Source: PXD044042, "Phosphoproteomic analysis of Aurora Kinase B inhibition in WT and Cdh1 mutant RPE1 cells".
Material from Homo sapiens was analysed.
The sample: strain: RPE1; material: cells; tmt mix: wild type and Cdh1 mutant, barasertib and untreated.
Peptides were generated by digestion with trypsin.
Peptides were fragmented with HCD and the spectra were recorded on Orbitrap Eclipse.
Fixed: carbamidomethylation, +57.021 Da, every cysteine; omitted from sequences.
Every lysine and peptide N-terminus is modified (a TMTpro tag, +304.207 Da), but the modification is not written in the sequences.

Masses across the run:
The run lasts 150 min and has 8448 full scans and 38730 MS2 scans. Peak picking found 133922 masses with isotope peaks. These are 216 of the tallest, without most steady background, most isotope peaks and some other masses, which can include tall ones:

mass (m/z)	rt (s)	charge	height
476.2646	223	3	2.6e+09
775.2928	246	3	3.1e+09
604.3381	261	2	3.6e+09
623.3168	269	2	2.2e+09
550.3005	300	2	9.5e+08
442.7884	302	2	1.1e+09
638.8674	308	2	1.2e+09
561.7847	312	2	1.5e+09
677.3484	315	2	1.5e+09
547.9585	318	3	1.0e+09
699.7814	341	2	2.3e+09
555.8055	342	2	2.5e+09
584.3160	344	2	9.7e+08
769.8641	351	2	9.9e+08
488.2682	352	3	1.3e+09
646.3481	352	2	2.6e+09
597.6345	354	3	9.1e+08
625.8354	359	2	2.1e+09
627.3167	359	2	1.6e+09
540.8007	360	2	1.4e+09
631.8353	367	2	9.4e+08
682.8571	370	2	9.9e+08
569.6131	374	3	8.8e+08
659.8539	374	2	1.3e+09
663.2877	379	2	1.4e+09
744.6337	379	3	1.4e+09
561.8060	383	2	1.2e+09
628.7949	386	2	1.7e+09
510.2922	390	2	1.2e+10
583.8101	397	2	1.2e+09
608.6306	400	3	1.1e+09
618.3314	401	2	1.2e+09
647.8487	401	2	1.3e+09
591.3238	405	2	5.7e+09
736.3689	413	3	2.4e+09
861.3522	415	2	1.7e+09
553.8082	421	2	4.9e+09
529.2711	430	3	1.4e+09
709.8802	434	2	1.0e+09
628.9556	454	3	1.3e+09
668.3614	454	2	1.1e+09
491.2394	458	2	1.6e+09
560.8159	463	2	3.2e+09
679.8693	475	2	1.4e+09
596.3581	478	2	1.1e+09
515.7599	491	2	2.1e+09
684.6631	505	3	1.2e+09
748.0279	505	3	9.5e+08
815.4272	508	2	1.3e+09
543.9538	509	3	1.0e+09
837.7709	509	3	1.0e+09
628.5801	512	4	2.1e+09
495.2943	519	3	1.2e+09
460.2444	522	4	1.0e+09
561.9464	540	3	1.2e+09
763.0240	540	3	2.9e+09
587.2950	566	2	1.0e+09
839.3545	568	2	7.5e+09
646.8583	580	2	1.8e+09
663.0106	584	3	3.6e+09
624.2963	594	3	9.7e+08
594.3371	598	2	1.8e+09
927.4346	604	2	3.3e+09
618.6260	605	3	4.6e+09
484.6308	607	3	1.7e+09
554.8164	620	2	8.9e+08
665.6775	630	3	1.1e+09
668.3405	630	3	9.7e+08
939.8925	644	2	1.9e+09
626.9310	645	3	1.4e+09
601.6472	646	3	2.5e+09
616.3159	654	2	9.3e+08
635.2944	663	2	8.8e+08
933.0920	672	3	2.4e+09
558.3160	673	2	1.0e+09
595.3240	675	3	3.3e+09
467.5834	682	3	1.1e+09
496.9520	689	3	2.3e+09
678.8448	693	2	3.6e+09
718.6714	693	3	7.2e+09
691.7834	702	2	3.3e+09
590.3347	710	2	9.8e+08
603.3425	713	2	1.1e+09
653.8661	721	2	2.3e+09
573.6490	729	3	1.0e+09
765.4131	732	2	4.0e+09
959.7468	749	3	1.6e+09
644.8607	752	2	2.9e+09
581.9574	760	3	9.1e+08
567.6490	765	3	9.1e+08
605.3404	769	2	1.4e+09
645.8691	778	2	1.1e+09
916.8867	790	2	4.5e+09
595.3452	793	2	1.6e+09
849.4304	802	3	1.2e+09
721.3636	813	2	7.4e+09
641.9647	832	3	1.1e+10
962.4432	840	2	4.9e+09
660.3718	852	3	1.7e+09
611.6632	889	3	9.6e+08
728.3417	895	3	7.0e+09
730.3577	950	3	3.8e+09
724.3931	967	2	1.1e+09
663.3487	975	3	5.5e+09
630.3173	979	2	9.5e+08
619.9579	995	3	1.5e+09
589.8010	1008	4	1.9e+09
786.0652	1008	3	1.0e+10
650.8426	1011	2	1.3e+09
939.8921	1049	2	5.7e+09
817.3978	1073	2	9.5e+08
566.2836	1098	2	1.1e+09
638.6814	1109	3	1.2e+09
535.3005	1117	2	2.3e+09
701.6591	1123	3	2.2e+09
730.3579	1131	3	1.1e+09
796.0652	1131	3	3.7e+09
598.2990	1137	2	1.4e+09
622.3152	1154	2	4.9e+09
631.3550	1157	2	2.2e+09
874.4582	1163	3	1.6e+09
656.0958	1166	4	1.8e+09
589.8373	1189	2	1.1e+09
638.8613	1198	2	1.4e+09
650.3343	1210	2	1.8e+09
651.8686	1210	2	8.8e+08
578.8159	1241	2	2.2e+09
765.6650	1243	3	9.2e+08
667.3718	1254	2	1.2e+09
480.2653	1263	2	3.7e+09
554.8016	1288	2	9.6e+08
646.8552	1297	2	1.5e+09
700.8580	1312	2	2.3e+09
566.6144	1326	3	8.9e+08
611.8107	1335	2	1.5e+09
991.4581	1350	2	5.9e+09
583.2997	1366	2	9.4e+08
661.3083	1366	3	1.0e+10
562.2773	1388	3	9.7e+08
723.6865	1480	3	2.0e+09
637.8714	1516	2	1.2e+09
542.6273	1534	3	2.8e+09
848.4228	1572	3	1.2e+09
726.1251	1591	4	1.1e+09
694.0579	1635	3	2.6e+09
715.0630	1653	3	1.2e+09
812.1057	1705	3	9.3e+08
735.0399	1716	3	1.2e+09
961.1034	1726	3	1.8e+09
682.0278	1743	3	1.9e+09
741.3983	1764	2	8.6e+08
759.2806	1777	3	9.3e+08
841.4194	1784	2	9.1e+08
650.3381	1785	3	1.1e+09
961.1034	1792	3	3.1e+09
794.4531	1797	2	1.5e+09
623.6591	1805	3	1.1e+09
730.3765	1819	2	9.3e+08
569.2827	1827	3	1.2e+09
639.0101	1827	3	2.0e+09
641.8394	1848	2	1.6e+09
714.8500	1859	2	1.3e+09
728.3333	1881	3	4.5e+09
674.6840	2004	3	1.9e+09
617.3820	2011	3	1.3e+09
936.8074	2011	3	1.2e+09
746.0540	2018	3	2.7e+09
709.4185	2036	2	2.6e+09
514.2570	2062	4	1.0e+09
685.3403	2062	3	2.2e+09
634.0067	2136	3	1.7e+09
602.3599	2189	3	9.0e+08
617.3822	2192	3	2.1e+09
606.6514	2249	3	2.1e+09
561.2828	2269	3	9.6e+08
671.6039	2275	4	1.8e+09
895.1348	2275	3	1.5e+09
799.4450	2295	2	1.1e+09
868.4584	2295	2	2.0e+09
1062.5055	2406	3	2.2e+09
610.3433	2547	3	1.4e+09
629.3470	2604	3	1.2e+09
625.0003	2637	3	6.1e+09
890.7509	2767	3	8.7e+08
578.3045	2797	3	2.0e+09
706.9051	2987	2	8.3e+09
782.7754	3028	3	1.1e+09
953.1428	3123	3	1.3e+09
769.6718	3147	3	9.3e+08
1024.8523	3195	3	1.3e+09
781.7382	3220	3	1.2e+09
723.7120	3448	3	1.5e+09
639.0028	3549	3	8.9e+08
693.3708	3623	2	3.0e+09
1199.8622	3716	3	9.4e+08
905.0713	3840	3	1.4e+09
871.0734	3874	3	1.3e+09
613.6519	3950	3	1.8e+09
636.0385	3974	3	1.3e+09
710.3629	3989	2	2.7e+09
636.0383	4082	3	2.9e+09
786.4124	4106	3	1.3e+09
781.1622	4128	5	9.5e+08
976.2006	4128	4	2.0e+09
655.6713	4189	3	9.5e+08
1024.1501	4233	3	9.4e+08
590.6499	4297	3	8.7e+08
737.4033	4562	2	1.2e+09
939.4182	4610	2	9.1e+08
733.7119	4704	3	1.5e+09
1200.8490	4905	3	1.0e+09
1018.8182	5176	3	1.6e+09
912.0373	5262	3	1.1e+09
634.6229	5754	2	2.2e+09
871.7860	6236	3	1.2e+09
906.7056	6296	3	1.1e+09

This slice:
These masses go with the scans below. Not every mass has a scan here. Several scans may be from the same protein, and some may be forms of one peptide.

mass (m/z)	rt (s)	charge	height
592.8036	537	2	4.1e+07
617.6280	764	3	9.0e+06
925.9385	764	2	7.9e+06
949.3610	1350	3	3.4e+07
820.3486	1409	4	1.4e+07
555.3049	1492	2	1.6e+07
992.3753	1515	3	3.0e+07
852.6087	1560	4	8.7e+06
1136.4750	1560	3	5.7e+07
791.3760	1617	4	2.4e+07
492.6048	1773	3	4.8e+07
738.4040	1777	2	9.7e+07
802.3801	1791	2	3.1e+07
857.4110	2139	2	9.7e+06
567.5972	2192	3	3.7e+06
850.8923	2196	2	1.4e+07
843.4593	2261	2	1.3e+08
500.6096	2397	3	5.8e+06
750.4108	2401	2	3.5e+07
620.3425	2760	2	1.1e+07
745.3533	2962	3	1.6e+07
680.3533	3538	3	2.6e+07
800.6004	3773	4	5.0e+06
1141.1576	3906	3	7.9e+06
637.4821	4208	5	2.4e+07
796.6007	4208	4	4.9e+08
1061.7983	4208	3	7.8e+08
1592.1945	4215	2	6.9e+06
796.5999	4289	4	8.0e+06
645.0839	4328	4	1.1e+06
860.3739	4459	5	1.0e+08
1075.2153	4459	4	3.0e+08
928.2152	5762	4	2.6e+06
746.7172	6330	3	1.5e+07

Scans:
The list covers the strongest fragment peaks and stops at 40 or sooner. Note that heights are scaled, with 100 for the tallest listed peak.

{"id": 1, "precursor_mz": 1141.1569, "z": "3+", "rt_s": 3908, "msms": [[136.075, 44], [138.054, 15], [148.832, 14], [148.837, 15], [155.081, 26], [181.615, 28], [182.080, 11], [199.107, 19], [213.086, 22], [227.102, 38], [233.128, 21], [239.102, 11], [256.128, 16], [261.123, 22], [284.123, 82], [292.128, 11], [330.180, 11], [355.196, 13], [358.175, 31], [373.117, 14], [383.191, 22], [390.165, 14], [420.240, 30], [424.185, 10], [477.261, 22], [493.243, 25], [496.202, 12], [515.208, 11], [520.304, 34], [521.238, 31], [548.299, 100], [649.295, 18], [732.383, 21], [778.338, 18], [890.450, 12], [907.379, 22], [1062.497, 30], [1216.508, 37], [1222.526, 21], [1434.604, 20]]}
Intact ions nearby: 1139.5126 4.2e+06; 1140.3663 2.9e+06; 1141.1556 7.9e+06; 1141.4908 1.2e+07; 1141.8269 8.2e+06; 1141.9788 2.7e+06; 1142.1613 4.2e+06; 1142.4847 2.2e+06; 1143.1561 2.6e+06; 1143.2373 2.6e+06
Annotation: 182.080 y1, 239.102 y2, 1216.508 y10, 420.240 b1, 477.261 b2, 548.299 b3, 732.383 b5, 890.450 b7, 1062.497 b9, 1222.526 b10, 1434.604 b12, 292.128 y3-18, 520.304 a3, 155.081 int PG, 199.107 int PE-28, 213.086 int PD, 227.102 int PE, 233.128 int YP-28, 256.128 int APS, 261.123 int YP, 284.123 int PGE, 358.175 int YPP, 373.117 int DCP, 383.191 int PGEV, 390.165 int PEY, 424.185 int PYY, 496.202 int PDPGE, 515.208 int PSGTGD, 521.238 int YPPY, 649.295 int PPYYQ, 778.338 int PPYYQE, 136.075 Y immonium
Interpretation: DGAPSGTGDCPDPGEVPEYPPYYQEEAGY
Assignment confidence: strong, 90%
Also possible: none
Protein: Calponin-2 (CNN2, Q99439)

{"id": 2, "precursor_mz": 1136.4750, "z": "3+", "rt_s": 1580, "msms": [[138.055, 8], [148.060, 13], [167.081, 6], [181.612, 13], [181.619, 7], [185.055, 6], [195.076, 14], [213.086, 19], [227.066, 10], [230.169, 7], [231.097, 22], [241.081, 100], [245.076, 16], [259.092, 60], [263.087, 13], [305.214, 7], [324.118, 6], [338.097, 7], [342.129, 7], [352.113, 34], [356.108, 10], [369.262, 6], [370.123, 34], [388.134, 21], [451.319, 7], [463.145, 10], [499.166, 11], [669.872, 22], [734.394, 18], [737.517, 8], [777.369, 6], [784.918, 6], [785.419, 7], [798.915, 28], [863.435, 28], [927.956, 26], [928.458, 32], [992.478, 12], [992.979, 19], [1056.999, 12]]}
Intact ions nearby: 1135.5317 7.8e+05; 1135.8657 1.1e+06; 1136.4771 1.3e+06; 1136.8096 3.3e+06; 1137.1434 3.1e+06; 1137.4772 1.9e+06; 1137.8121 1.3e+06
Annotation: 148.060 y1, 263.087 y2, 737.517 b1, 369.262 b1^2, 669.872 b6^2, 734.394 b7^2, 798.915 b8^2, 863.435 b9^2, 927.956 b10^2, 992.478 b11^2, 1056.999 b12^2, 245.076 y2-18, 370.123 int EEE-18, 388.134 int EEE, 305.214 cleaved tag, 928.458 b10^2 iso1, 992.979 b11^2 iso1
Interpretation: KVEEEDEEEEEEEEEEEEEEDE
Assignment confidence: strong, 90%
Also possible: none
Protein: High mobility group protein B3 (HMGB3, O15347)

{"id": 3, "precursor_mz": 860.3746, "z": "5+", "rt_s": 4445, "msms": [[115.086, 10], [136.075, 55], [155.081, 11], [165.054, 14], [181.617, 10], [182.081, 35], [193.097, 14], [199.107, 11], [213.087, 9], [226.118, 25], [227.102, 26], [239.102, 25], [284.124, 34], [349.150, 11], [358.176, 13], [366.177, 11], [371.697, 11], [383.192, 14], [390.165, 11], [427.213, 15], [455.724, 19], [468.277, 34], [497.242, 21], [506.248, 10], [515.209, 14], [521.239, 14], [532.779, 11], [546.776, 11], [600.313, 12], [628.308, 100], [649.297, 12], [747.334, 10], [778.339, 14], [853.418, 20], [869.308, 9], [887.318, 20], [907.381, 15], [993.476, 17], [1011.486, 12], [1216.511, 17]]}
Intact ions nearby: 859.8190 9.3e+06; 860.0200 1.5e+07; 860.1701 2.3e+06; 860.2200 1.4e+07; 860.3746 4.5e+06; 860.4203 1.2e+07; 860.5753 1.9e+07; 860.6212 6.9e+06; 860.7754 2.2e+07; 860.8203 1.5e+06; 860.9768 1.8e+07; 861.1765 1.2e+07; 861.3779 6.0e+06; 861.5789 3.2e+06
Relative to scan 1, the neutral mass is about 876.39 Da heavier. Recurring here: scan 1's y1, y2 and y10.
Annotation: 182.081 y1, 239.102 y2, 1216.511 y10, 468.277 b1, 628.308 b2, 853.418 b4, 1011.486 b6, 993.476 b6-18, 600.313 a2, 155.081 int PG, 199.107 int PE-28, 213.087 int PD, 226.118 int PQ, 227.102 int PE, 284.124 int PGE, 358.176 int YPP, 383.192 int PGEV, 390.165 int PEY, 515.209 int PSGTGD, 521.239 int YPPY, 649.297 int PPYYQ, 747.334 int PEYPPY, 778.339 int PPYYQE, 136.075 Y immonium
Interpretation: YCPQGTVADGAPSGTGDCPDPGEVPEYPPYYQEEAGY
Assignment confidence: weak, 60%
Also possible: none
Protein: Calponin-2 (CNN2, Q99439), if the peptide is right

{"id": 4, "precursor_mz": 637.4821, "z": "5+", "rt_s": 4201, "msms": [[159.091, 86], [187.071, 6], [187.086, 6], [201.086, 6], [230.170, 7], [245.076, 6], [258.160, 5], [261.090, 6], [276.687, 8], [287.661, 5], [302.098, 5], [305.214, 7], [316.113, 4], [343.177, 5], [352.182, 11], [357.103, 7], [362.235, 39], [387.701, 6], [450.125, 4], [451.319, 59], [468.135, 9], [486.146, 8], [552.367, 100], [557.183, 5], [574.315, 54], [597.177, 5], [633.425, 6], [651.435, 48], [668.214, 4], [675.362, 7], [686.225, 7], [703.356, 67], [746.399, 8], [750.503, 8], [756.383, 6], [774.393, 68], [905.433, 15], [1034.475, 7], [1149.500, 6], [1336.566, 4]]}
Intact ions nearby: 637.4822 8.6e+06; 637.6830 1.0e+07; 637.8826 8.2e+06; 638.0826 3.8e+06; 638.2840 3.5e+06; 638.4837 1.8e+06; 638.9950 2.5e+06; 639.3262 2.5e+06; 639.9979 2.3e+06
Annotation: 451.319 y1, 552.367 y2, 276.687 y2^2, 651.435 y3, 750.503 y4, 362.235 b1, 574.315 b3, 703.356 b4, 774.393 b5, 905.433 b6, 1034.475 b7, 1149.500 b8, 633.425 y3-18, 756.383 b5-18, 675.362 a4, 746.399 a5, 187.071 int GE, 201.086 int EA, 245.076 int DE, 261.090 int ME, 302.098 int EDG, 316.113 int DEA, 159.091 W immonium, 305.214 cleaved tag
Interpretation: GPDEAMEDGEEGS(+79.97)DDEAEWVVTK
Assignment confidence: very strong, 99%
Also possible: none
Protein: EH domain-containing protein 2 (EHD2, Q9NZN4)

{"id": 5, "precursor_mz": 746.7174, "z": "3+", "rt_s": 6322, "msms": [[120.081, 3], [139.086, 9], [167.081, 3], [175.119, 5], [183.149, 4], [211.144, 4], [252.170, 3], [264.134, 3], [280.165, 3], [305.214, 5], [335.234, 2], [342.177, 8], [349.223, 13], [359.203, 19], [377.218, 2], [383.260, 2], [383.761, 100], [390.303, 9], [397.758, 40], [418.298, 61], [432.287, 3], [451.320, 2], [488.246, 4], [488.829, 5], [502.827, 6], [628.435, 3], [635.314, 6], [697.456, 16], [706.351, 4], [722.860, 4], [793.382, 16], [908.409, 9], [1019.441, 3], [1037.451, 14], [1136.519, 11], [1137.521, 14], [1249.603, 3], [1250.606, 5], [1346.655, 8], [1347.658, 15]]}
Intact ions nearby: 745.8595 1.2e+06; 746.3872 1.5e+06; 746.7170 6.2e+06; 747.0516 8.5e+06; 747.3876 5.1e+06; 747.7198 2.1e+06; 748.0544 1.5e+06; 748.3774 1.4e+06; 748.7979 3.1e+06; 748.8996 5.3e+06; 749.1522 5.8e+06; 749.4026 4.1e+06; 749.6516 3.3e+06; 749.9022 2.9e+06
Annotation: 175.119 y1, 359.203 y3, 488.246 y4, 635.314 y5, 706.351 y6, 793.382 y7, 908.409 y8, 1037.451 y9, 1136.519 y10, 1249.603 y11, 1346.655 y12, 418.298 b1, 628.435 b3, 342.177 y3-17, 1019.441 y9-18, 697.456 b4-98, 390.303 a1, 183.149 int PL-28, 211.144 int PL, 120.081 F immonium, 305.214 cleaved tag, 1137.521 y10 iso1, 1250.606 y11 iso1
Interpretation: LPLS(+79.97)PPLVEDSAFEPSR
Assignment confidence: very strong, 99%
Also possible: none
Protein: Molybdopterin synthase catalytic subunit (MOCS2, O96007)

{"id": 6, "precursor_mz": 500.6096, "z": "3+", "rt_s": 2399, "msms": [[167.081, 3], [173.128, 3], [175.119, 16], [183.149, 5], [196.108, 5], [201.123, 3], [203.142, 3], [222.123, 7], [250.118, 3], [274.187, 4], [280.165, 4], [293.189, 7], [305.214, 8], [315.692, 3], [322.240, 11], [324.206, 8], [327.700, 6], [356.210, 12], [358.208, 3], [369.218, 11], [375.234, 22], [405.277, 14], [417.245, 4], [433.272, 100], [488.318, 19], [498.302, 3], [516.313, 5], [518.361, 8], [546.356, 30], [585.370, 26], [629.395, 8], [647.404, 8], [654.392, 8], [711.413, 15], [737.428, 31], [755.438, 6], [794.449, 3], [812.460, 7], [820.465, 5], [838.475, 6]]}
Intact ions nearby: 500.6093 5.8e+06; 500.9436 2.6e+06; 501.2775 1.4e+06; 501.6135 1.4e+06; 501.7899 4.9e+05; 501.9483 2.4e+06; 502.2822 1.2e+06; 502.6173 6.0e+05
Annotation: 175.119 y1, 274.187 y2, 375.234 y3, 488.318 y4, 585.370 y5, 293.189 y5^2, 433.272 b1, 546.356 b2, 647.404 b3, 358.208 y3-17, 654.392 y6-98, 327.700 y6-98^2, 755.438 y7-98, 629.395 b3-18, 405.277 a1, 518.361 a2, 173.128 int TV-28, 201.123 int TV, 305.214 cleaved tag
Interpretation: QITTS(+79.97)PITVR
Assignment confidence: very strong, 98%
Also possible: none
Protein: Serine/threonine-protein kinase LATS1 (LATS1, O95835)

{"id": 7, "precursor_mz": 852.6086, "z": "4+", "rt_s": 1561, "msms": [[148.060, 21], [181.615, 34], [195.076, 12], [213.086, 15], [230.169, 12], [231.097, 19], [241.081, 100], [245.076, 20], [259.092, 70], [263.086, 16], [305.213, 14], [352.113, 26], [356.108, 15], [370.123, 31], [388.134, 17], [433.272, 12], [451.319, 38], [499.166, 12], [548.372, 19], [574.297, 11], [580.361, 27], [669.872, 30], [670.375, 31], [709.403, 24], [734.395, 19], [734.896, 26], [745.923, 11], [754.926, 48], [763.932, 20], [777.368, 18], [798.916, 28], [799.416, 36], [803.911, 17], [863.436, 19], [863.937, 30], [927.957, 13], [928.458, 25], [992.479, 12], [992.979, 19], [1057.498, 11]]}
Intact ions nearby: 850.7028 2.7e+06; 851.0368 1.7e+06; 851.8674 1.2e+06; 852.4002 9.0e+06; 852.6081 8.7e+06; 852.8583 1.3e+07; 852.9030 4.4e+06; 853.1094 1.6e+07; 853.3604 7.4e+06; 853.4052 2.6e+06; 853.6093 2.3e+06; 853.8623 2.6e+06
Same neutral mass as scan 2, at another charge and at about the same time. The peaks in common include that scan's b6^2, b7^2, b8^2, b9^2, b10^2, b11^2, y1 and y2.
Annotation: 148.060 y1, 263.086 y2, 669.872 b6^2, 734.395 b7^2, 798.916 b8^2, 863.436 b9^2, 927.957 b10^2, 992.479 b11^2, 245.076 y2-18, 305.213 cleaved tag, 670.375 b6^2 iso1, 734.896 b7^2 iso1, 799.416 b8^2 iso1, 863.937 b9^2 iso1, 928.458 b10^2 iso1, 992.979 b11^2 iso1
Interpretation: KVEEEDEEEEEEEEEEEEEEDE
Assignment confidence: strong, 90%
Also possible: none
Protein: High mobility group protein B3 (HMGB3, O15347)

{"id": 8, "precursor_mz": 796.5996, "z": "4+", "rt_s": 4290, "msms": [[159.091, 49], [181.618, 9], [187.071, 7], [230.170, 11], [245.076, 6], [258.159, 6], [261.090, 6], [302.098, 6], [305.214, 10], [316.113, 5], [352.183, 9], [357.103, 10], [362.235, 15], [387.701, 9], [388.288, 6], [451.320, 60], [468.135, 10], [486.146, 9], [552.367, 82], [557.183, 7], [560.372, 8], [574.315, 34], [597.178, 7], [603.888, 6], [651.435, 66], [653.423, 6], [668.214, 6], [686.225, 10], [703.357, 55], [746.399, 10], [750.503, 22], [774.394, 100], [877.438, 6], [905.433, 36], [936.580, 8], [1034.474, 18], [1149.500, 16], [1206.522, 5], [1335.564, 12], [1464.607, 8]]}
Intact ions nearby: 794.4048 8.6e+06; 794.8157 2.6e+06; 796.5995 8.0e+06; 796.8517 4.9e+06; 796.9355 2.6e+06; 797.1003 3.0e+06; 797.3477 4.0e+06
Same neutral mass as scan 4, in a different charge state. Recurring here: that scan's b5, b6, b7, b8, y1, y2, y3 and y4.
Annotation: 451.320 y1, 552.367 y2, 651.435 y3, 750.503 y4, 936.580 y5, 362.235 b1, 574.315 b3, 703.357 b4, 774.394 b5, 905.433 b6, 1034.474 b7, 1149.500 b8, 1206.522 b9, 1335.564 b10, 1464.607 b11, 746.399 a5, 877.438 a6, 187.071 int GE, 245.076 int DE, 261.090 int ME, 302.098 int EDG, 316.113 int DEA, 159.091 W immonium, 305.214 cleaved tag
Interpretation: GPDEAMEDGEEGS(+79.97)DDEAEWVVTK
Assignment confidence: very strong, 99%
Also possible: none
Protein: EH domain-containing protein 2 (EHD2, Q9NZN4)

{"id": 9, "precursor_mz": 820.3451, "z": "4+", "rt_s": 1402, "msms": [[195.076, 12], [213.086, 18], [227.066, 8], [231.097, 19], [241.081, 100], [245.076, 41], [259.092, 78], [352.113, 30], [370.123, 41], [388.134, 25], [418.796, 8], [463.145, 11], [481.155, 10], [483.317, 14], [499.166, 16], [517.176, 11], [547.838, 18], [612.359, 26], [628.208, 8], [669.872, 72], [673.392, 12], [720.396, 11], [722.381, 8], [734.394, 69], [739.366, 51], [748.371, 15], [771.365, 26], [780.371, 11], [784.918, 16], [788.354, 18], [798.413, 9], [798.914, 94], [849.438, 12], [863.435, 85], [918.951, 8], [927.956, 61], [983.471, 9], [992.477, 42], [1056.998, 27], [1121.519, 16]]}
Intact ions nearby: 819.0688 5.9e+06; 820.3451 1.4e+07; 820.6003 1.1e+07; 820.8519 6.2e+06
Compared with scan 2, this peptide measures about 129.05 Da lighter. Shared peaks include scan 2's b6^2, b7^2, b8^2, b9^2, b10^2, b11^2 and b12^2.
Annotation: 418.796 b2^2, 483.317 b3^2, 547.838 b4^2, 612.359 b5^2, 669.872 b6^2, 734.394 b7^2, 798.914 b8^2, 863.435 b9^2, 927.956 b10^2, 992.477 b11^2, 1056.998 b12^2, 1121.519 b13^2, 245.076 y2-18, 918.951 b10-18^2, 983.471 b11-18^2, 231.097 int EE-28, 241.081 int EE-18, 259.092 int EE, 370.123 int EEE-18, 388.134 int EEE, 517.176 int EEEE
Interpretation: KVEEEDEEEEEEEEEEEEEED
Assignment confidence: very strong, 99%
Also possible: none
Protein: High mobility group protein B3 (HMGB3, O15347)

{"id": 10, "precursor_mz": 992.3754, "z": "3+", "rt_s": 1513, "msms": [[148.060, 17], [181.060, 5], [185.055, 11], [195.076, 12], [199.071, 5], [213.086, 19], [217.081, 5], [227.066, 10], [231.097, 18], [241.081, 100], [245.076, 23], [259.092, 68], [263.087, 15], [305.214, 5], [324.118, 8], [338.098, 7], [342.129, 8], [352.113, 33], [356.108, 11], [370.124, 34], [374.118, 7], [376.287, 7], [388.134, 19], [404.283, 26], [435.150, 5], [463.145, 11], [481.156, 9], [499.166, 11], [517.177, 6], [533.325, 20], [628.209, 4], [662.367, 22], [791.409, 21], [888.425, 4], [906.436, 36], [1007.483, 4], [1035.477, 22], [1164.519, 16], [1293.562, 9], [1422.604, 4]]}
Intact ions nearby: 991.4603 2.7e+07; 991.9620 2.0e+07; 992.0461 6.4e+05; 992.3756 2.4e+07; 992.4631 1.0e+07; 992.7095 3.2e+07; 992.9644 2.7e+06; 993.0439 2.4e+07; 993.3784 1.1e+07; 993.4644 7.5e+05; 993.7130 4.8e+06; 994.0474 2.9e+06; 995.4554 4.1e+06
Annotation: 148.060 y1, 263.087 y2, 404.283 b1, 533.325 b2, 662.367 b3, 791.409 b4, 906.436 b5, 1035.477 b6, 1164.519 b7, 1293.562 b8, 1422.604 b9, 245.076 y2-18, 374.118 y3-18, 888.425 b5-18, 376.287 a1, 1007.483 a6, 370.124 int EEE-18, 388.134 int EEE, 517.177 int EEEE, 305.214 cleaved tag
Interpretation: VEEEDEEEEEEEEEEEEEEDE
Assignment confidence: very strong, 99%
Also possible: none
Protein: High mobility group protein B3 (HMGB3, O15347)

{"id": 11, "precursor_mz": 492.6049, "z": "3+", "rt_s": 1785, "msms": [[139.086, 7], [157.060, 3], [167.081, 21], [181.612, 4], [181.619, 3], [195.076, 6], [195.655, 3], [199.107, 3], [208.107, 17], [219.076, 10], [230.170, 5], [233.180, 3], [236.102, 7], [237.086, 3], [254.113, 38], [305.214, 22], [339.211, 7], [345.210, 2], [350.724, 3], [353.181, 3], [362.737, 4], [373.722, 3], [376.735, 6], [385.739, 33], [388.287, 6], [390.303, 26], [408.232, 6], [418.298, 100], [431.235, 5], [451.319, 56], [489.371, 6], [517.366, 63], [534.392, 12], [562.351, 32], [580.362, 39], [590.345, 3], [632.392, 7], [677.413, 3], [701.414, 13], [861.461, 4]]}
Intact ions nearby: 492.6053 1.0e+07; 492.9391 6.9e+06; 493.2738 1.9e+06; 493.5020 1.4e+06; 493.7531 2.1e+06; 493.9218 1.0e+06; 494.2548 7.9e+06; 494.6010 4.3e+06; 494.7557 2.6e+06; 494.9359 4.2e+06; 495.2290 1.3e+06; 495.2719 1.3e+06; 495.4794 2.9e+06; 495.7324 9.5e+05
Annotation: 451.319 y1, 580.362 y2, 677.413 y3, 339.211 y3^2, 418.298 b1, 517.366 b2, 632.392 b3, 562.351 y2-18, 373.722 y4-98^2, 861.461 y5-98, 431.235 y5-98^2, 701.414 b4-98, 390.303 a1, 489.371 a2, 305.214 cleaved tag
Interpretation: IVDS(+79.97)PEK
Assignment confidence: very strong, 99%
Also possible: none
Protein: Kinetochore protein Nuf2 (NUF2, Q9BZD4)

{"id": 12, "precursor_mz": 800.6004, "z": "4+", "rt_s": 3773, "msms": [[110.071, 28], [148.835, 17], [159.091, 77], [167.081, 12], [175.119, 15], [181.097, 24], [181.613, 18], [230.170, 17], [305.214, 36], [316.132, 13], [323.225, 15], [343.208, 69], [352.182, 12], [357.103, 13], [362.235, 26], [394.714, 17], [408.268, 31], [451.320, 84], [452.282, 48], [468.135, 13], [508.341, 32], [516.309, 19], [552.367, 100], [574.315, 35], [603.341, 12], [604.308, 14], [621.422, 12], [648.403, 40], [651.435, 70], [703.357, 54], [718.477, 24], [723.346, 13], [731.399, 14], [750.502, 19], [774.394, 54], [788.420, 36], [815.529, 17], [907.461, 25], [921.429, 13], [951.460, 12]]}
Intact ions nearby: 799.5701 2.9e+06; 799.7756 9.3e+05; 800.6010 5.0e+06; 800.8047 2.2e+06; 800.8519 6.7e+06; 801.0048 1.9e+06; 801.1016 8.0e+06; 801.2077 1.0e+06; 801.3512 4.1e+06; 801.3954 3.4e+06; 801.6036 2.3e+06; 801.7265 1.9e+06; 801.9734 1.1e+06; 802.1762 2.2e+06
Compared with scan 4, the neutral mass is about 16.00 Da heavier. Recurring here: that scan's b1, b3, b4, b5, y1, y2, y3 and y4. Shifted by that mass: scan 4's b6 to 921.429.
Annotation: 451.320 y1, 552.367 y2, 651.435 y3, 750.502 y4, 362.235 b1, 574.315 b3, 703.357 b4, 774.394 b5, 921.429 b6, 316.132 int EW, 159.091 W immonium, 305.214 cleaved tag
Interpretation: GPDEAM(+15.99)EDGEEGS(+79.97)DDEAEWVVTK
Assignment confidence: strong, 90%
Also possible: none
Protein: EH domain-containing protein 2 (EHD2, Q9NZN4)

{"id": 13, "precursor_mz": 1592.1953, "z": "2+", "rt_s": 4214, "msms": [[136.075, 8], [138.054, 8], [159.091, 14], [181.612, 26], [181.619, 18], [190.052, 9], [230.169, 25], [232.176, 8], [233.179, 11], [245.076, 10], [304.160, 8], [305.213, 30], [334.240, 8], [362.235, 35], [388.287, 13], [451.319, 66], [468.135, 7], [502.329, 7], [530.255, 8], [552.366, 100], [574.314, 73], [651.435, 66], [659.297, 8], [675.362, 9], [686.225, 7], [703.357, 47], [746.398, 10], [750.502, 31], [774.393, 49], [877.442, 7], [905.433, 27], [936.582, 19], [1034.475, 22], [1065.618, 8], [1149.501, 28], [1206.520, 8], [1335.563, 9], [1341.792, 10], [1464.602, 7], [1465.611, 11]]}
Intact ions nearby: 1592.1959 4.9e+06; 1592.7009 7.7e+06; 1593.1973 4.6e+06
The same neutral mass as scan 4, in a different charge state and at about the same time. The peaks in common include scan 4's b5, b6, b7, b8, y1, y2, y3 and y4.
Annotation: 451.319 y1, 552.366 y2, 651.435 y3, 750.502 y4, 936.582 y5, 1065.618 y6, 362.235 b1, 574.314 b3, 703.357 b4, 774.393 b5, 905.433 b6, 1034.475 b7, 1149.501 b8, 1206.520 b9, 1335.563 b10, 1464.602 b11, 334.240 a1, 675.362 a4, 746.398 a5, 877.442 a6, 245.076 int DE, 159.091 W immonium, 305.213 cleaved tag, 1465.611 b11 iso1
Interpretation: GPDEAMEDGEEGS(+79.97)DDEAEWVVTK
Assignment confidence: very strong, 99%
Also possible: none
Protein: EH domain-containing protein 2 (EHD2, Q9NZN4)

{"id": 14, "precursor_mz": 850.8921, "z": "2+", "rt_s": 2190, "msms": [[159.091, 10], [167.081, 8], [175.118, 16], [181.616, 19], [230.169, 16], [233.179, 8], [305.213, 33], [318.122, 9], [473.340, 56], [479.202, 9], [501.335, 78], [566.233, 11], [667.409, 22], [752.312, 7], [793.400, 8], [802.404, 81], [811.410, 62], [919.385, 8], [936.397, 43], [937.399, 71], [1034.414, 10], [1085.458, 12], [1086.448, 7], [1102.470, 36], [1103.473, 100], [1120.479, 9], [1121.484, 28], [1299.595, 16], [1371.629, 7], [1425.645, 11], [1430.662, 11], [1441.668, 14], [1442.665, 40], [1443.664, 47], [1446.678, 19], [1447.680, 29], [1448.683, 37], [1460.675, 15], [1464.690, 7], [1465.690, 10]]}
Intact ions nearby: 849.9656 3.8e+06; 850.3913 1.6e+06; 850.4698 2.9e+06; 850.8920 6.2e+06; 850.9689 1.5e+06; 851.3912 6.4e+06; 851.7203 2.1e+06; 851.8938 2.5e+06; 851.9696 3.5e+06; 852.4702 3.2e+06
Annotation: 175.118 y1, 479.202 y4, 566.233 y5, 752.312 y6, 936.397 y8, 501.335 b2, 318.122 y2-17, 1102.470 y10-98, 667.409 b4-98, 473.340 a2, 159.091 W immonium, 305.213 cleaved tag
Interpretation: PVPS(+79.97)PSWSGSCR
Assignment confidence: very strong, 99%
Also possible: none
Protein: Sentrin-specific protease 1 (SENP1, Q9P0U3)

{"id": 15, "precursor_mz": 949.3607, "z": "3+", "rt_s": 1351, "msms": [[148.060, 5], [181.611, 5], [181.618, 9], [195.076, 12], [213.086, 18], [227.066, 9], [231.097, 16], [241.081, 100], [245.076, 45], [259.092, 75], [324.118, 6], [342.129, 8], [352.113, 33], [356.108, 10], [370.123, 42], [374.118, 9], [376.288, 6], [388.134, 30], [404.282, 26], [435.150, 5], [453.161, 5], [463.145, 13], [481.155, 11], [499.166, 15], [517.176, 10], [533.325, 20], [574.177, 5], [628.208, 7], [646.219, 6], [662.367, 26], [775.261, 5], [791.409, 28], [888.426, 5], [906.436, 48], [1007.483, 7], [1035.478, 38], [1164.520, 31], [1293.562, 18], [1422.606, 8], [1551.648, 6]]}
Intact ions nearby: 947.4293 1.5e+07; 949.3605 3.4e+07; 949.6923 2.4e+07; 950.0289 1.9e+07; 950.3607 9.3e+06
Compared with scan 10, the neutral mass is about 129.04 Da lighter. Shared peaks include scan 10's b2, b3, b4, b5, b6, b7, b8 and b9.
Annotation: 404.282 b1, 533.325 b2, 662.367 b3, 791.409 b4, 906.436 b5, 1035.478 b6, 1164.520 b7, 1293.562 b8, 1422.606 b9, 1551.648 b10, 245.076 y2-18, 374.118 y3-18, 888.426 b5-18, 376.288 a1, 1007.483 a6, 231.097 int EE-28, 241.081 int EE-18, 259.092 int EE, 370.123 int EEE-18, 388.134 int EEE, 517.176 int EEEE
Interpretation: VEEEDEEEEEEEEEEEEEED
Assignment confidence: very strong, 99%
Also possible: none
Protein: High mobility group protein B3 (HMGB3, O15347)

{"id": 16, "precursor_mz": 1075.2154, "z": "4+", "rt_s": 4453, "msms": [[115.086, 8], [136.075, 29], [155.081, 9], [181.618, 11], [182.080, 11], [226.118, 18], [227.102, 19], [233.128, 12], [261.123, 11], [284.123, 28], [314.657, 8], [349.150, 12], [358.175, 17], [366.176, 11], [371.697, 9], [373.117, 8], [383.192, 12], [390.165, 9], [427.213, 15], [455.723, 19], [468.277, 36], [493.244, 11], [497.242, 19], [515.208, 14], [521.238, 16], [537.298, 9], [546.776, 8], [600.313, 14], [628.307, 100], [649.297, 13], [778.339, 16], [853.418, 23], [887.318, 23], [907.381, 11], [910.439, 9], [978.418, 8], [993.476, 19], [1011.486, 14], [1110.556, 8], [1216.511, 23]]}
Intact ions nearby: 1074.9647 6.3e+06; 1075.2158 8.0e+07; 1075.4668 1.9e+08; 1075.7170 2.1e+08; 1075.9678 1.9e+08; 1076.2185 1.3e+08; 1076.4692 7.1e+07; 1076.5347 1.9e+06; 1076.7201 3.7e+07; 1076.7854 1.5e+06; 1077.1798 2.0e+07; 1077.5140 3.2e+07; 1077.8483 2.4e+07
Annotation: 182.080 y1, 1216.511 y10, 468.277 b1, 628.307 b2, 853.418 b4, 910.439 b5, 1011.486 b6, 1110.556 b7, 993.476 b6-18, 600.313 a2, 155.081 int PG, 226.118 int PQ, 227.102 int PE, 233.128 int YP-28, 261.123 int YP, 284.123 int PGE, 358.175 int YPP, 373.117 int DCP, 383.192 int PGEV, 390.165 int PEY, 515.208 int PSGTGD, 521.238 int YPPY, 649.297 int PPYYQ, 778.339 int PPYYQE, 136.075 Y immonium
Interpretation: YCPQGTVADGAPSGTGDCPDPGEVPEYPPYYQEEAGY
Assignment confidence: weak, 60%
Also possible: none
Protein: Calponin-2 (CNN2, Q99439), if the peptide is right

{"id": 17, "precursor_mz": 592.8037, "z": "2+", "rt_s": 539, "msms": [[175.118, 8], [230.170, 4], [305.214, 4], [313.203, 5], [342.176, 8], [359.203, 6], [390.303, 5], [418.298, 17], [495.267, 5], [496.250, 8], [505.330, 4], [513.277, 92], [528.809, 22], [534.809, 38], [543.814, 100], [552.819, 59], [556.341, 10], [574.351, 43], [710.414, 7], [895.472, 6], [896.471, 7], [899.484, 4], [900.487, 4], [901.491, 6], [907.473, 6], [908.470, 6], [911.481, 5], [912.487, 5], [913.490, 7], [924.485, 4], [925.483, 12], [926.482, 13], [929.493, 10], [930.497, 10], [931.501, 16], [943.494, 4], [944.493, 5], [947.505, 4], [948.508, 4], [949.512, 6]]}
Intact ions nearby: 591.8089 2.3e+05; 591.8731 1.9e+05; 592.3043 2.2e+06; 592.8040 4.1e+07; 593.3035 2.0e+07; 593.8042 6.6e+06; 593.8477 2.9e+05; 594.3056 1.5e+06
Annotation: 175.118 y1, 359.203 y3, 513.277 y5, 418.298 b1, 505.330 b2, 342.176 y3-17, 495.267 y5-18, 496.250 y5-17, 574.351 b3-98, 390.303 a1, 543.814 prec-98^2, 305.214 cleaved tag
Interpretation: LSS(+79.97)PGPSR
Assignment confidence: very strong, 99%
Also possible: none
Protein: Thioredoxin reductase 3 (TXNRD3, Q86VQ6)

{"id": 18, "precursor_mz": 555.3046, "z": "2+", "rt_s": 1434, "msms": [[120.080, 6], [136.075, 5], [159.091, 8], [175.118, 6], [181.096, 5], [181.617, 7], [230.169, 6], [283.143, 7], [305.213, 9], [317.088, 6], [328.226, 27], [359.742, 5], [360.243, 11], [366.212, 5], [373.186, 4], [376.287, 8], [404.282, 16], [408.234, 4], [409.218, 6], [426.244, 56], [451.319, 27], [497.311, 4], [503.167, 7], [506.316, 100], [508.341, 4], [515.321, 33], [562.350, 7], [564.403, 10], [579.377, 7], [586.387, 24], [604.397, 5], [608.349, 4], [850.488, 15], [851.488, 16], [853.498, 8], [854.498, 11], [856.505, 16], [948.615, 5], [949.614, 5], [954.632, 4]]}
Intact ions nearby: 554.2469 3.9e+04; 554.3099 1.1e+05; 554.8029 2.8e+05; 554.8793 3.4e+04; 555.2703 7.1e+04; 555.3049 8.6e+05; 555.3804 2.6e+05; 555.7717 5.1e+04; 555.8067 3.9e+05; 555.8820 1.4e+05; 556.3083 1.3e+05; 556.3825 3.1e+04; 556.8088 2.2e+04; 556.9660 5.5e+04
Annotation: 175.118 y1, 426.244 y4, 404.282 b1, 408.234 y4-18, 409.218 y4-17, 608.349 y6-98, 586.387 b3-98, 376.287 a1, 506.316 prec-98^2, 305.213 cleaved tag
Interpretation: VLS(+79.97)PPGR
Assignment confidence: very strong, 98%
Also possible: none
Protein: Thioredoxin reductase 3 (TXNRD3, Q86VQ6)

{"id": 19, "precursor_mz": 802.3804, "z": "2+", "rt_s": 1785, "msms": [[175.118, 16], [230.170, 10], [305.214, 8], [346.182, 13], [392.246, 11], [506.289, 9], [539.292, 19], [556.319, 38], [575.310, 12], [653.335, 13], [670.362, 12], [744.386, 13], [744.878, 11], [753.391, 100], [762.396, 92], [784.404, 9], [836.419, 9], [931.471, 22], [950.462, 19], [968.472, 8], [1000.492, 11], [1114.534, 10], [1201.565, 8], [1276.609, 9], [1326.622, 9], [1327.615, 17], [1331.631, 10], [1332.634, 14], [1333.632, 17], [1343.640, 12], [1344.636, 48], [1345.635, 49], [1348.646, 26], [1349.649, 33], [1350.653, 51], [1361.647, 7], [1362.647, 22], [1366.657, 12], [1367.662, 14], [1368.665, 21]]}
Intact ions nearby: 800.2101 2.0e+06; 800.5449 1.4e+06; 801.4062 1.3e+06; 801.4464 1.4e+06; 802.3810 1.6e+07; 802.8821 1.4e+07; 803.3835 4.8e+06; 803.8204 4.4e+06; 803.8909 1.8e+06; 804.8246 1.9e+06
Annotation: 175.118 y1, 346.182 y3, 556.319 y5, 670.362 y6, 784.404 y7, 931.471 y8, 392.246 b1, 506.289 b2, 539.292 y5-17, 653.335 y6-17, 1000.492 y9-98, 1114.534 y10-98, 575.310 b3-98, 836.419 b5-98, 950.462 b6-98, 753.391 prec-98^2, 305.214 cleaved tag
Interpretation: SNS(+79.97)FNNPLGNR
Assignment confidence: very strong, 99%
Also possible: none
Protein: Serine/threonine-protein kinase LATS1 (LATS1, O95835)

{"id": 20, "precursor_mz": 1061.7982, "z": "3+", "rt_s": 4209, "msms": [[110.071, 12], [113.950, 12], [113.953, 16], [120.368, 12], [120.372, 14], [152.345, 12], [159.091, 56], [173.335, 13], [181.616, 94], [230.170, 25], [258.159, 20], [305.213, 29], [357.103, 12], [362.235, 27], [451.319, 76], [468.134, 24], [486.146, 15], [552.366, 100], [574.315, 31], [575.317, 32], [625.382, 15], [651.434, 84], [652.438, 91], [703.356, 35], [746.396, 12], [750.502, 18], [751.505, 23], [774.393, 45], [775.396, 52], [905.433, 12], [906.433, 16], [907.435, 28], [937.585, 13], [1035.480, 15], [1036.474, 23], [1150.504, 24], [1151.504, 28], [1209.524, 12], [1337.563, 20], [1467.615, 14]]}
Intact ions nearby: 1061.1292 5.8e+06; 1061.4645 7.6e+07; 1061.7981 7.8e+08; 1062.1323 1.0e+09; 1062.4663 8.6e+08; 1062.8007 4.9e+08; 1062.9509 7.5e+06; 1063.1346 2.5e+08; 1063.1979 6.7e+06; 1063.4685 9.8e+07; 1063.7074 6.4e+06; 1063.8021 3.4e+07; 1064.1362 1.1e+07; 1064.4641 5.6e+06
Same neutral mass as scan 4, at another charge and at about the same time. The peaks in common include that scan's b3, b4, b5, b6, y1, y2, y3 and y4.
Annotation: 451.319 y1, 552.366 y2, 651.434 y3, 750.502 y4, 362.235 b1, 574.315 b3, 703.356 b4, 774.393 b5, 905.433 b6, 746.396 a5, 159.091 W immonium, 305.213 cleaved tag
Interpretation: GPDEAMEDGEEGS(+79.97)DDEAEWVVTK
Assignment confidence: strong, 90%
Also possible: none
Protein: EH domain-containing protein 2 (EHD2, Q9NZN4)

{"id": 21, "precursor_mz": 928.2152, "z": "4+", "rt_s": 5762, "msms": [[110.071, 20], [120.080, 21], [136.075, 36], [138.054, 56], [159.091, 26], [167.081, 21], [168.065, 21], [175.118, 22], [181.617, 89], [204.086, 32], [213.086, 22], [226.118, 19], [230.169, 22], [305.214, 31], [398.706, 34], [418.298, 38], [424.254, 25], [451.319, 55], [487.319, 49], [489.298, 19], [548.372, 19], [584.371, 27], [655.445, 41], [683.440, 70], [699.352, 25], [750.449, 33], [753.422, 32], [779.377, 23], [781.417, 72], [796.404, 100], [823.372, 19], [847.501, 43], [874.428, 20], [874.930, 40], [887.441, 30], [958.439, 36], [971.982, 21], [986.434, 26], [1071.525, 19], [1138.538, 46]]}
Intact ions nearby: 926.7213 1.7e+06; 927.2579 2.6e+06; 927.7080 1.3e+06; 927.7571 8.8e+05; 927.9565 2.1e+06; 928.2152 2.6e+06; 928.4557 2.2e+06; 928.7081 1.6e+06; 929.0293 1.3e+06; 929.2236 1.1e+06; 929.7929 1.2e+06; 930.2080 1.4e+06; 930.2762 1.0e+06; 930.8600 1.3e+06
Annotation: 175.118 y1, 699.352 y6, 796.404 y7, 398.706 y7^2, 1138.538 y10, 874.428 y16^2, 418.298 b1, 781.417 b4, 779.377 y7-17, 487.319 b2-98, 584.371 b3-98, 683.440 b4-98, 753.422 a4, 226.118 int PGA, 136.075 Y immonium, 159.091 W immonium, 305.214 cleaved tag, 874.930 y16^2 iso1
Interpretation: IS(+79.97)PVPPGAWQEGYPPPPLNTSPMNPPNQGQR selected as M+2
Assignment confidence: moderate, 80%
Also possible: IS(+79.97)PVPPGAWQEGYPPPPLN(+0.98)TSPMNPPNQGQR selected as M+1 (very weak, 5%)
Protein: Serine/threonine-protein kinase LATS1 (LATS1, O95835)

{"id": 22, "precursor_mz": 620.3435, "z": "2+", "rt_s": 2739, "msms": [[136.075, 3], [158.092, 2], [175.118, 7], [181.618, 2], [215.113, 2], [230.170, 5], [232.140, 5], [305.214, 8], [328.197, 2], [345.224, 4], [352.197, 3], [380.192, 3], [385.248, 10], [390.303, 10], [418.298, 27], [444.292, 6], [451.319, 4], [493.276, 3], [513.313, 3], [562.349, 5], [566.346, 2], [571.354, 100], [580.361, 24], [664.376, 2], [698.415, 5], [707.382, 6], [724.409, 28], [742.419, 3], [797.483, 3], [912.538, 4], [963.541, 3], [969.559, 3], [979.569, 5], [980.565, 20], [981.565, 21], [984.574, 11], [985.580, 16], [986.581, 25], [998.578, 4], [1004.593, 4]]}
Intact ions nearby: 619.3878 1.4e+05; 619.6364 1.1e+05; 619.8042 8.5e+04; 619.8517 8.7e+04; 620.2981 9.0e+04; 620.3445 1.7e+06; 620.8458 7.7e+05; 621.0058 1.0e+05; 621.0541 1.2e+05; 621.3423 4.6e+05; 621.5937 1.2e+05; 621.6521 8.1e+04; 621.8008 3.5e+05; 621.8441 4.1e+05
Annotation: 175.118 y1, 232.140 y2, 345.224 y3, 444.292 y4, 418.298 b1, 158.092 y1-17, 215.113 y2-17, 328.197 y3-17, 513.313 y5-98, 724.409 y7-98, 698.415 b4-98, 797.483 b5-98, 390.303 a1, 571.354 prec-98^2, 305.214 cleaved tag
Interpretation: LPNS(+79.97)VLGR
Assignment confidence: very strong, 99%
Also possible: none
Protein: EH domain-containing protein 2 (EHD2, Q9NZN4)

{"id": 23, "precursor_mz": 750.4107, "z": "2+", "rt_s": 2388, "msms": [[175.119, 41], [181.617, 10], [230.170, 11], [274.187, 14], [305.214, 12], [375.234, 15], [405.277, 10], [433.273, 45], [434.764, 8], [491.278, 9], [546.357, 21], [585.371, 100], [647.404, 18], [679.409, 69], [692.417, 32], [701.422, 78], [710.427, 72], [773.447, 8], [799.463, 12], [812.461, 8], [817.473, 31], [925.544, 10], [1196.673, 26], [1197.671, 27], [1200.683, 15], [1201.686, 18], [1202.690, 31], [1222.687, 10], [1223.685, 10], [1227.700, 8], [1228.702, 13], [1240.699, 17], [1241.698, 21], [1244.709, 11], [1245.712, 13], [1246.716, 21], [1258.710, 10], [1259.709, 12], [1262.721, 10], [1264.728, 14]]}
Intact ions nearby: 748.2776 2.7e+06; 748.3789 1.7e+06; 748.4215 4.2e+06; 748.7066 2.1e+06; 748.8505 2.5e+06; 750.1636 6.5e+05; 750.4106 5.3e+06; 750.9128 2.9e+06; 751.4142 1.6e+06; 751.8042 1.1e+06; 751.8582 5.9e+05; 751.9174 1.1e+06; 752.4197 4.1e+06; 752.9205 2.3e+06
Same neutral mass as scan 6, in a different charge state and at about the same time. Recurring here: that scan's b1, b2, b3, y1, y2, y3 and y5.
Annotation: 175.119 y1, 274.187 y2, 375.234 y3, 585.371 y5, 433.273 b1, 546.357 b2, 647.404 b3, 817.473 b5-98, 405.277 a1, 701.422 prec-98^2, 305.214 cleaved tag
Interpretation: QITTS(+79.97)PITVR
Assignment confidence: strong, 85%
Also possible: QITT(+79.97)SPITVR (very weak, 10%); QIT(+79.97)TSPITVR (very weak, 5%)
Protein: Serine/threonine-protein kinase LATS1 (LATS1, O95835)

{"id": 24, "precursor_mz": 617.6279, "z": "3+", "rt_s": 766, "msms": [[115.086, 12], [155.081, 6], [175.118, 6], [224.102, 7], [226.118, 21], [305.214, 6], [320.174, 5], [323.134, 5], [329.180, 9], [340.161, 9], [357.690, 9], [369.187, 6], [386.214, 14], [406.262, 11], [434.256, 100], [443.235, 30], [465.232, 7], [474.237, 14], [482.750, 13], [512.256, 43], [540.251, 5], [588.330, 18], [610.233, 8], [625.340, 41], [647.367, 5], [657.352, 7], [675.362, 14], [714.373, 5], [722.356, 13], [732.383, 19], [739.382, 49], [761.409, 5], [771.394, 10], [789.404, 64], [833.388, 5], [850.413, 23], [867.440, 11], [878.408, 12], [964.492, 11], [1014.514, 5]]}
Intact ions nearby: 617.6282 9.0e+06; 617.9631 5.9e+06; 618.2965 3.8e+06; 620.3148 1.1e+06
Annotation: 175.118 y1, 386.214 y4, 443.235 y5, 610.233 y6, 434.256 b1, 588.330 b3, 675.362 b4, 732.383 b5, 789.404 b6, 1014.514 b8, 369.187 y4-17, 512.256 y6-98, 625.340 y7-98, 739.382 y8-98, 867.440 y9-98, 964.492 y10-98, 482.750 y10-98^2, 657.352 b4-18, 714.373 b5-18, 771.394 b6-18, 406.262 a1, 647.367 a4, 761.409 a6, 155.081 int PG, 226.118 int PQ, 340.161 int PQN, 305.214 cleaved tag
Interpretation: EPGSGGPQNLS(+79.97)GPGGR
Assignment confidence: very strong, 99%
Also possible: none
Protein: Nonsense-mediated mRNA decay factor SMG9 (SMG9, Q9H0W8)

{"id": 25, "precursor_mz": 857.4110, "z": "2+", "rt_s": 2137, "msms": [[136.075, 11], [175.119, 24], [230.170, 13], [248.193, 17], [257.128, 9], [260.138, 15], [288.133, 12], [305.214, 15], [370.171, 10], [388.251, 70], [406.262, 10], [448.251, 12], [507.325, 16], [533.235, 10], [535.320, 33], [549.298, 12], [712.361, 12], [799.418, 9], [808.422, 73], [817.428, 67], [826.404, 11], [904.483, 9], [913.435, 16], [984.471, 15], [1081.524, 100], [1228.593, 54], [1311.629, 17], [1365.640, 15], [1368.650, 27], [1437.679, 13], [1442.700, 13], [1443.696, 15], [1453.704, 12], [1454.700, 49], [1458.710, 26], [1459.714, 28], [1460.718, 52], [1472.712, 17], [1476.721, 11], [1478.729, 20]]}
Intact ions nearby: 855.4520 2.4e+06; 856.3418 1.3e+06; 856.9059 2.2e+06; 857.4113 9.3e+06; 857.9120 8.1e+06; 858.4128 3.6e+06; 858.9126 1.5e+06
Annotation: 175.119 y1, 448.251 y4, 549.298 y5, 712.361 y6, 826.404 y7, 913.435 y8, 984.471 y9, 1081.524 y10, 1228.593 y11, 1365.640 b9, 535.320 b2-98, 904.483 b6-98, 808.422 prec-98^2, 370.171 int PASN, 533.235 int PASNY, 136.075 Y immonium, 305.214 cleaved tag
Interpretation: T(+79.97)FPASNYTVSSR
Assignment confidence: very strong, 99%
Also possible: none
Protein: Serine/threonine-protein kinase LATS1 (LATS1, O95835)

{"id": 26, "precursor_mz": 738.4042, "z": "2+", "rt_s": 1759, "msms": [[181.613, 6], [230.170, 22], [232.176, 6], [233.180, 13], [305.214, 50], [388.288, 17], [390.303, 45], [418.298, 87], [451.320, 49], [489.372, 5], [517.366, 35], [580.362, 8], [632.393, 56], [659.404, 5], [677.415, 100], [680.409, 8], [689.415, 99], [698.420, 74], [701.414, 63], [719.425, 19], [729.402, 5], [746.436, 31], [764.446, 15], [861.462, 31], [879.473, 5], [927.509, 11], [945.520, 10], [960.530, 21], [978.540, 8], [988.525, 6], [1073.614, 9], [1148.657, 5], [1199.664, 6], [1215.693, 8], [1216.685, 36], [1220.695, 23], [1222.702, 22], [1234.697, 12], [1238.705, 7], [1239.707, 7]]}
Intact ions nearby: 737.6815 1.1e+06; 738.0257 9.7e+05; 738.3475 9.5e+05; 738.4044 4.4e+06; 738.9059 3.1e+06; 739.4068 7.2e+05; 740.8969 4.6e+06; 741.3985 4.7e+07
The same neutral mass as scan 11, in a different charge state and at about the same time. The peaks in common include that scan's b1, b2, b3, y1, y2 and y3.
Annotation: 451.320 y1, 580.362 y2, 677.415 y3, 418.298 b1, 517.366 b2, 632.393 b3, 659.404 y3-18, 746.436 y4-98, 861.462 y5-98, 960.530 y6-98, 701.414 b4-98, 927.509 b6-98, 390.303 a1, 489.372 a2, 689.415 prec-98^2, 729.402 prec-18^2, 305.214 cleaved tag
Interpretation: IVDS(+79.97)PEK
Assignment confidence: very strong, 99%
Also possible: none
Protein: Kinetochore protein Nuf2 (NUF2, Q9BZD4)

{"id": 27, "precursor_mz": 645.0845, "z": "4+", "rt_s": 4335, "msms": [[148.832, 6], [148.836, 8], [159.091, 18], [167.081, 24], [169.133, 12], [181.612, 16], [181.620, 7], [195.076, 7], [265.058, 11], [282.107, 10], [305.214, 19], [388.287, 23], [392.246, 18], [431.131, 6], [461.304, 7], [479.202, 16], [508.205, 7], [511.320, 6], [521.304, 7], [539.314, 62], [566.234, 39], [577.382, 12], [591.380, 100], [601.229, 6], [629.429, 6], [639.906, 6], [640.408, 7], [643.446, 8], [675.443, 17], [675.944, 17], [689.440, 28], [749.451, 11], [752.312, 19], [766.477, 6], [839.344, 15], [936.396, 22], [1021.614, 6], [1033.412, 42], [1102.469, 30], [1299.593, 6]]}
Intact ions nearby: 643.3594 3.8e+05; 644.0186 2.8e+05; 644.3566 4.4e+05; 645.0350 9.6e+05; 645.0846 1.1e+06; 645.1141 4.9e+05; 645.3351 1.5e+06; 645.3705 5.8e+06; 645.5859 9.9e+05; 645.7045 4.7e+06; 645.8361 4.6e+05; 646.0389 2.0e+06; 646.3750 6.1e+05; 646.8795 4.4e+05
Relative to scan 14, this peptide measures about 876.54 Da heavier. Recurring here: that scan's y4, y5, y6 and y8.
Annotation: 479.202 y4, 566.234 y5, 752.312 y6, 839.344 y7, 936.396 y8, 392.246 b1, 539.314 b2, 749.451 b4, 591.380 b5^2, 639.906 b6^2, 689.440 b7^2, 1102.469 y10-98, 521.304 b2-18, 511.320 a2, 265.058 int PS(+79.97), 629.429 int KPV, 643.446 int PIK, 159.091 W immonium, 305.214 cleaved tag, 640.408 b6^2 iso1
Interpretation: SFPIKPVPS(+79.97)PSWSGSCR
Assignment confidence: very strong, 99%
Also possible: none
Protein: Sentrin-specific protease 1 (SENP1, Q9P0U3)

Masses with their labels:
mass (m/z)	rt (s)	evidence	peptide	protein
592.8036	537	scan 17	LSS(+79.97)PGPSR	TXNRD3
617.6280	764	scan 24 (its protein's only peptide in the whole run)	EPGSGGPQNLS(+79.97)GPGGR	SMG9 (rests on one peptide)
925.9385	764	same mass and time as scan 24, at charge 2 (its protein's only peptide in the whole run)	EPGSGGPQNLS(+79.97)GPGGR	SMG9 (rests on one peptide)
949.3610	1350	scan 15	VEEEDEEEEEEEEEEEEEED	HMGB3
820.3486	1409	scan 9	KVEEEDEEEEEEEEEEEEEED	HMGB3
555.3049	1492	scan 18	VLS(+79.97)PPGR	TXNRD3
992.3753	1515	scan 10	VEEEDEEEEEEEEEEEEEEDE	HMGB3
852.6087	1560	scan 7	KVEEEDEEEEEEEEEEEEEEDE	HMGB3
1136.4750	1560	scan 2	KVEEEDEEEEEEEEEEEEEEDE	HMGB3
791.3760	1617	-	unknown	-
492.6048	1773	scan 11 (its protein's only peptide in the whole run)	IVDS(+79.97)PEK	NUF2 (rests on one peptide)
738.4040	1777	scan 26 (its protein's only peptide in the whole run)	IVDS(+79.97)PEK	NUF2 (rests on one peptide)
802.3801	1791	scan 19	SNS(+79.97)FNNPLGNR	LATS1
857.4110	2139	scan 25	T(+79.97)FPASNYTVSSR	LATS1
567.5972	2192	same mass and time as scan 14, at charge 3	PVPS(+79.97)PSWSGSCR	SENP1
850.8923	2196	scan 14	PVPS(+79.97)PSWSGSCR	SENP1
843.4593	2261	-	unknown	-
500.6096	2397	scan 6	QITTS(+79.97)PITVR	LATS1
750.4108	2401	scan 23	QITTS(+79.97)PITVR (site uncertain)	LATS1
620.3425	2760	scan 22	LPNS(+79.97)VLGR	EHD2
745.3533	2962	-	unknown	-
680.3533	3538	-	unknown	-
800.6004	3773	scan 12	GPDEAM(+15.99)EDGEEGS(+79.97)DDEAEWVVTK	EHD2
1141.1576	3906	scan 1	DGAPSGTGDCPDPGEVPEYPPYYQEEAGY	CNN2
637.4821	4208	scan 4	GPDEAMEDGEEGS(+79.97)DDEAEWVVTK	EHD2
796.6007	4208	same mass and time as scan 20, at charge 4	GPDEAMEDGEEGS(+79.97)DDEAEWVVTK	EHD2
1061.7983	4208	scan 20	GPDEAMEDGEEGS(+79.97)DDEAEWVVTK	EHD2
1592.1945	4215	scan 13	GPDEAMEDGEEGS(+79.97)DDEAEWVVTK	EHD2
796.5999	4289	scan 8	GPDEAMEDGEEGS(+79.97)DDEAEWVVTK	EHD2
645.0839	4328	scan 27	SFPIKPVPS(+79.97)PSWSGSCR	SENP1
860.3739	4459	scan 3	YCPQGTVADGAPSGTGDCPDPGEVPEYPPYYQEEAGY (uncertain)	CNN2, if the peptide is right
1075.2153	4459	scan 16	YCPQGTVADGAPSGTGDCPDPGEVPEYPPYYQEEAGY (uncertain)	CNN2, if the peptide is right
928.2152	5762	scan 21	IS(+79.97)PVPPGAWQEGYPPPPLNTSPMNPPNQGQR selected as M+2 (uncertain)	LATS1
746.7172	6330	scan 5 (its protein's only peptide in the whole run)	LPLS(+79.97)PPLVEDSAFEPSR	MOCS2 (rests on one peptide)

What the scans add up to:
- Scans 2, 7, 9, 10 and 15: 4 peptides of High mobility group protein B3 (HMGB3, O15347). These scans cover residues 179-200 of its 200 residues.
- Scans 4, 8, 12, 13, 20 and 22: 2 peptides of EH domain-containing protein 2 (EHD2, Q9NZN4). These scans cover residues 426-448 and 481-488 of its 543 residues.
- Scans 6, 19, 21, 23 and 25: 4 peptides of Serine/threonine-protein kinase LATS1 (LATS1, O95835). These scans cover residues 17-28, 288-318, 462-472 and 609-618 of its 1130 residues.
- Scans 14 and 27: 2 peptides of Sentrin-specific protease 1 (SENP1, Q9P0U3). These scans cover residues 149-165 of its 644 residues.
- Scans 17 and 18: 2 peptides of Thioredoxin reductase 3 (TXNRD3, Q86VQ6). These scans cover residues 30-36 and 40-47 of its 643 residues.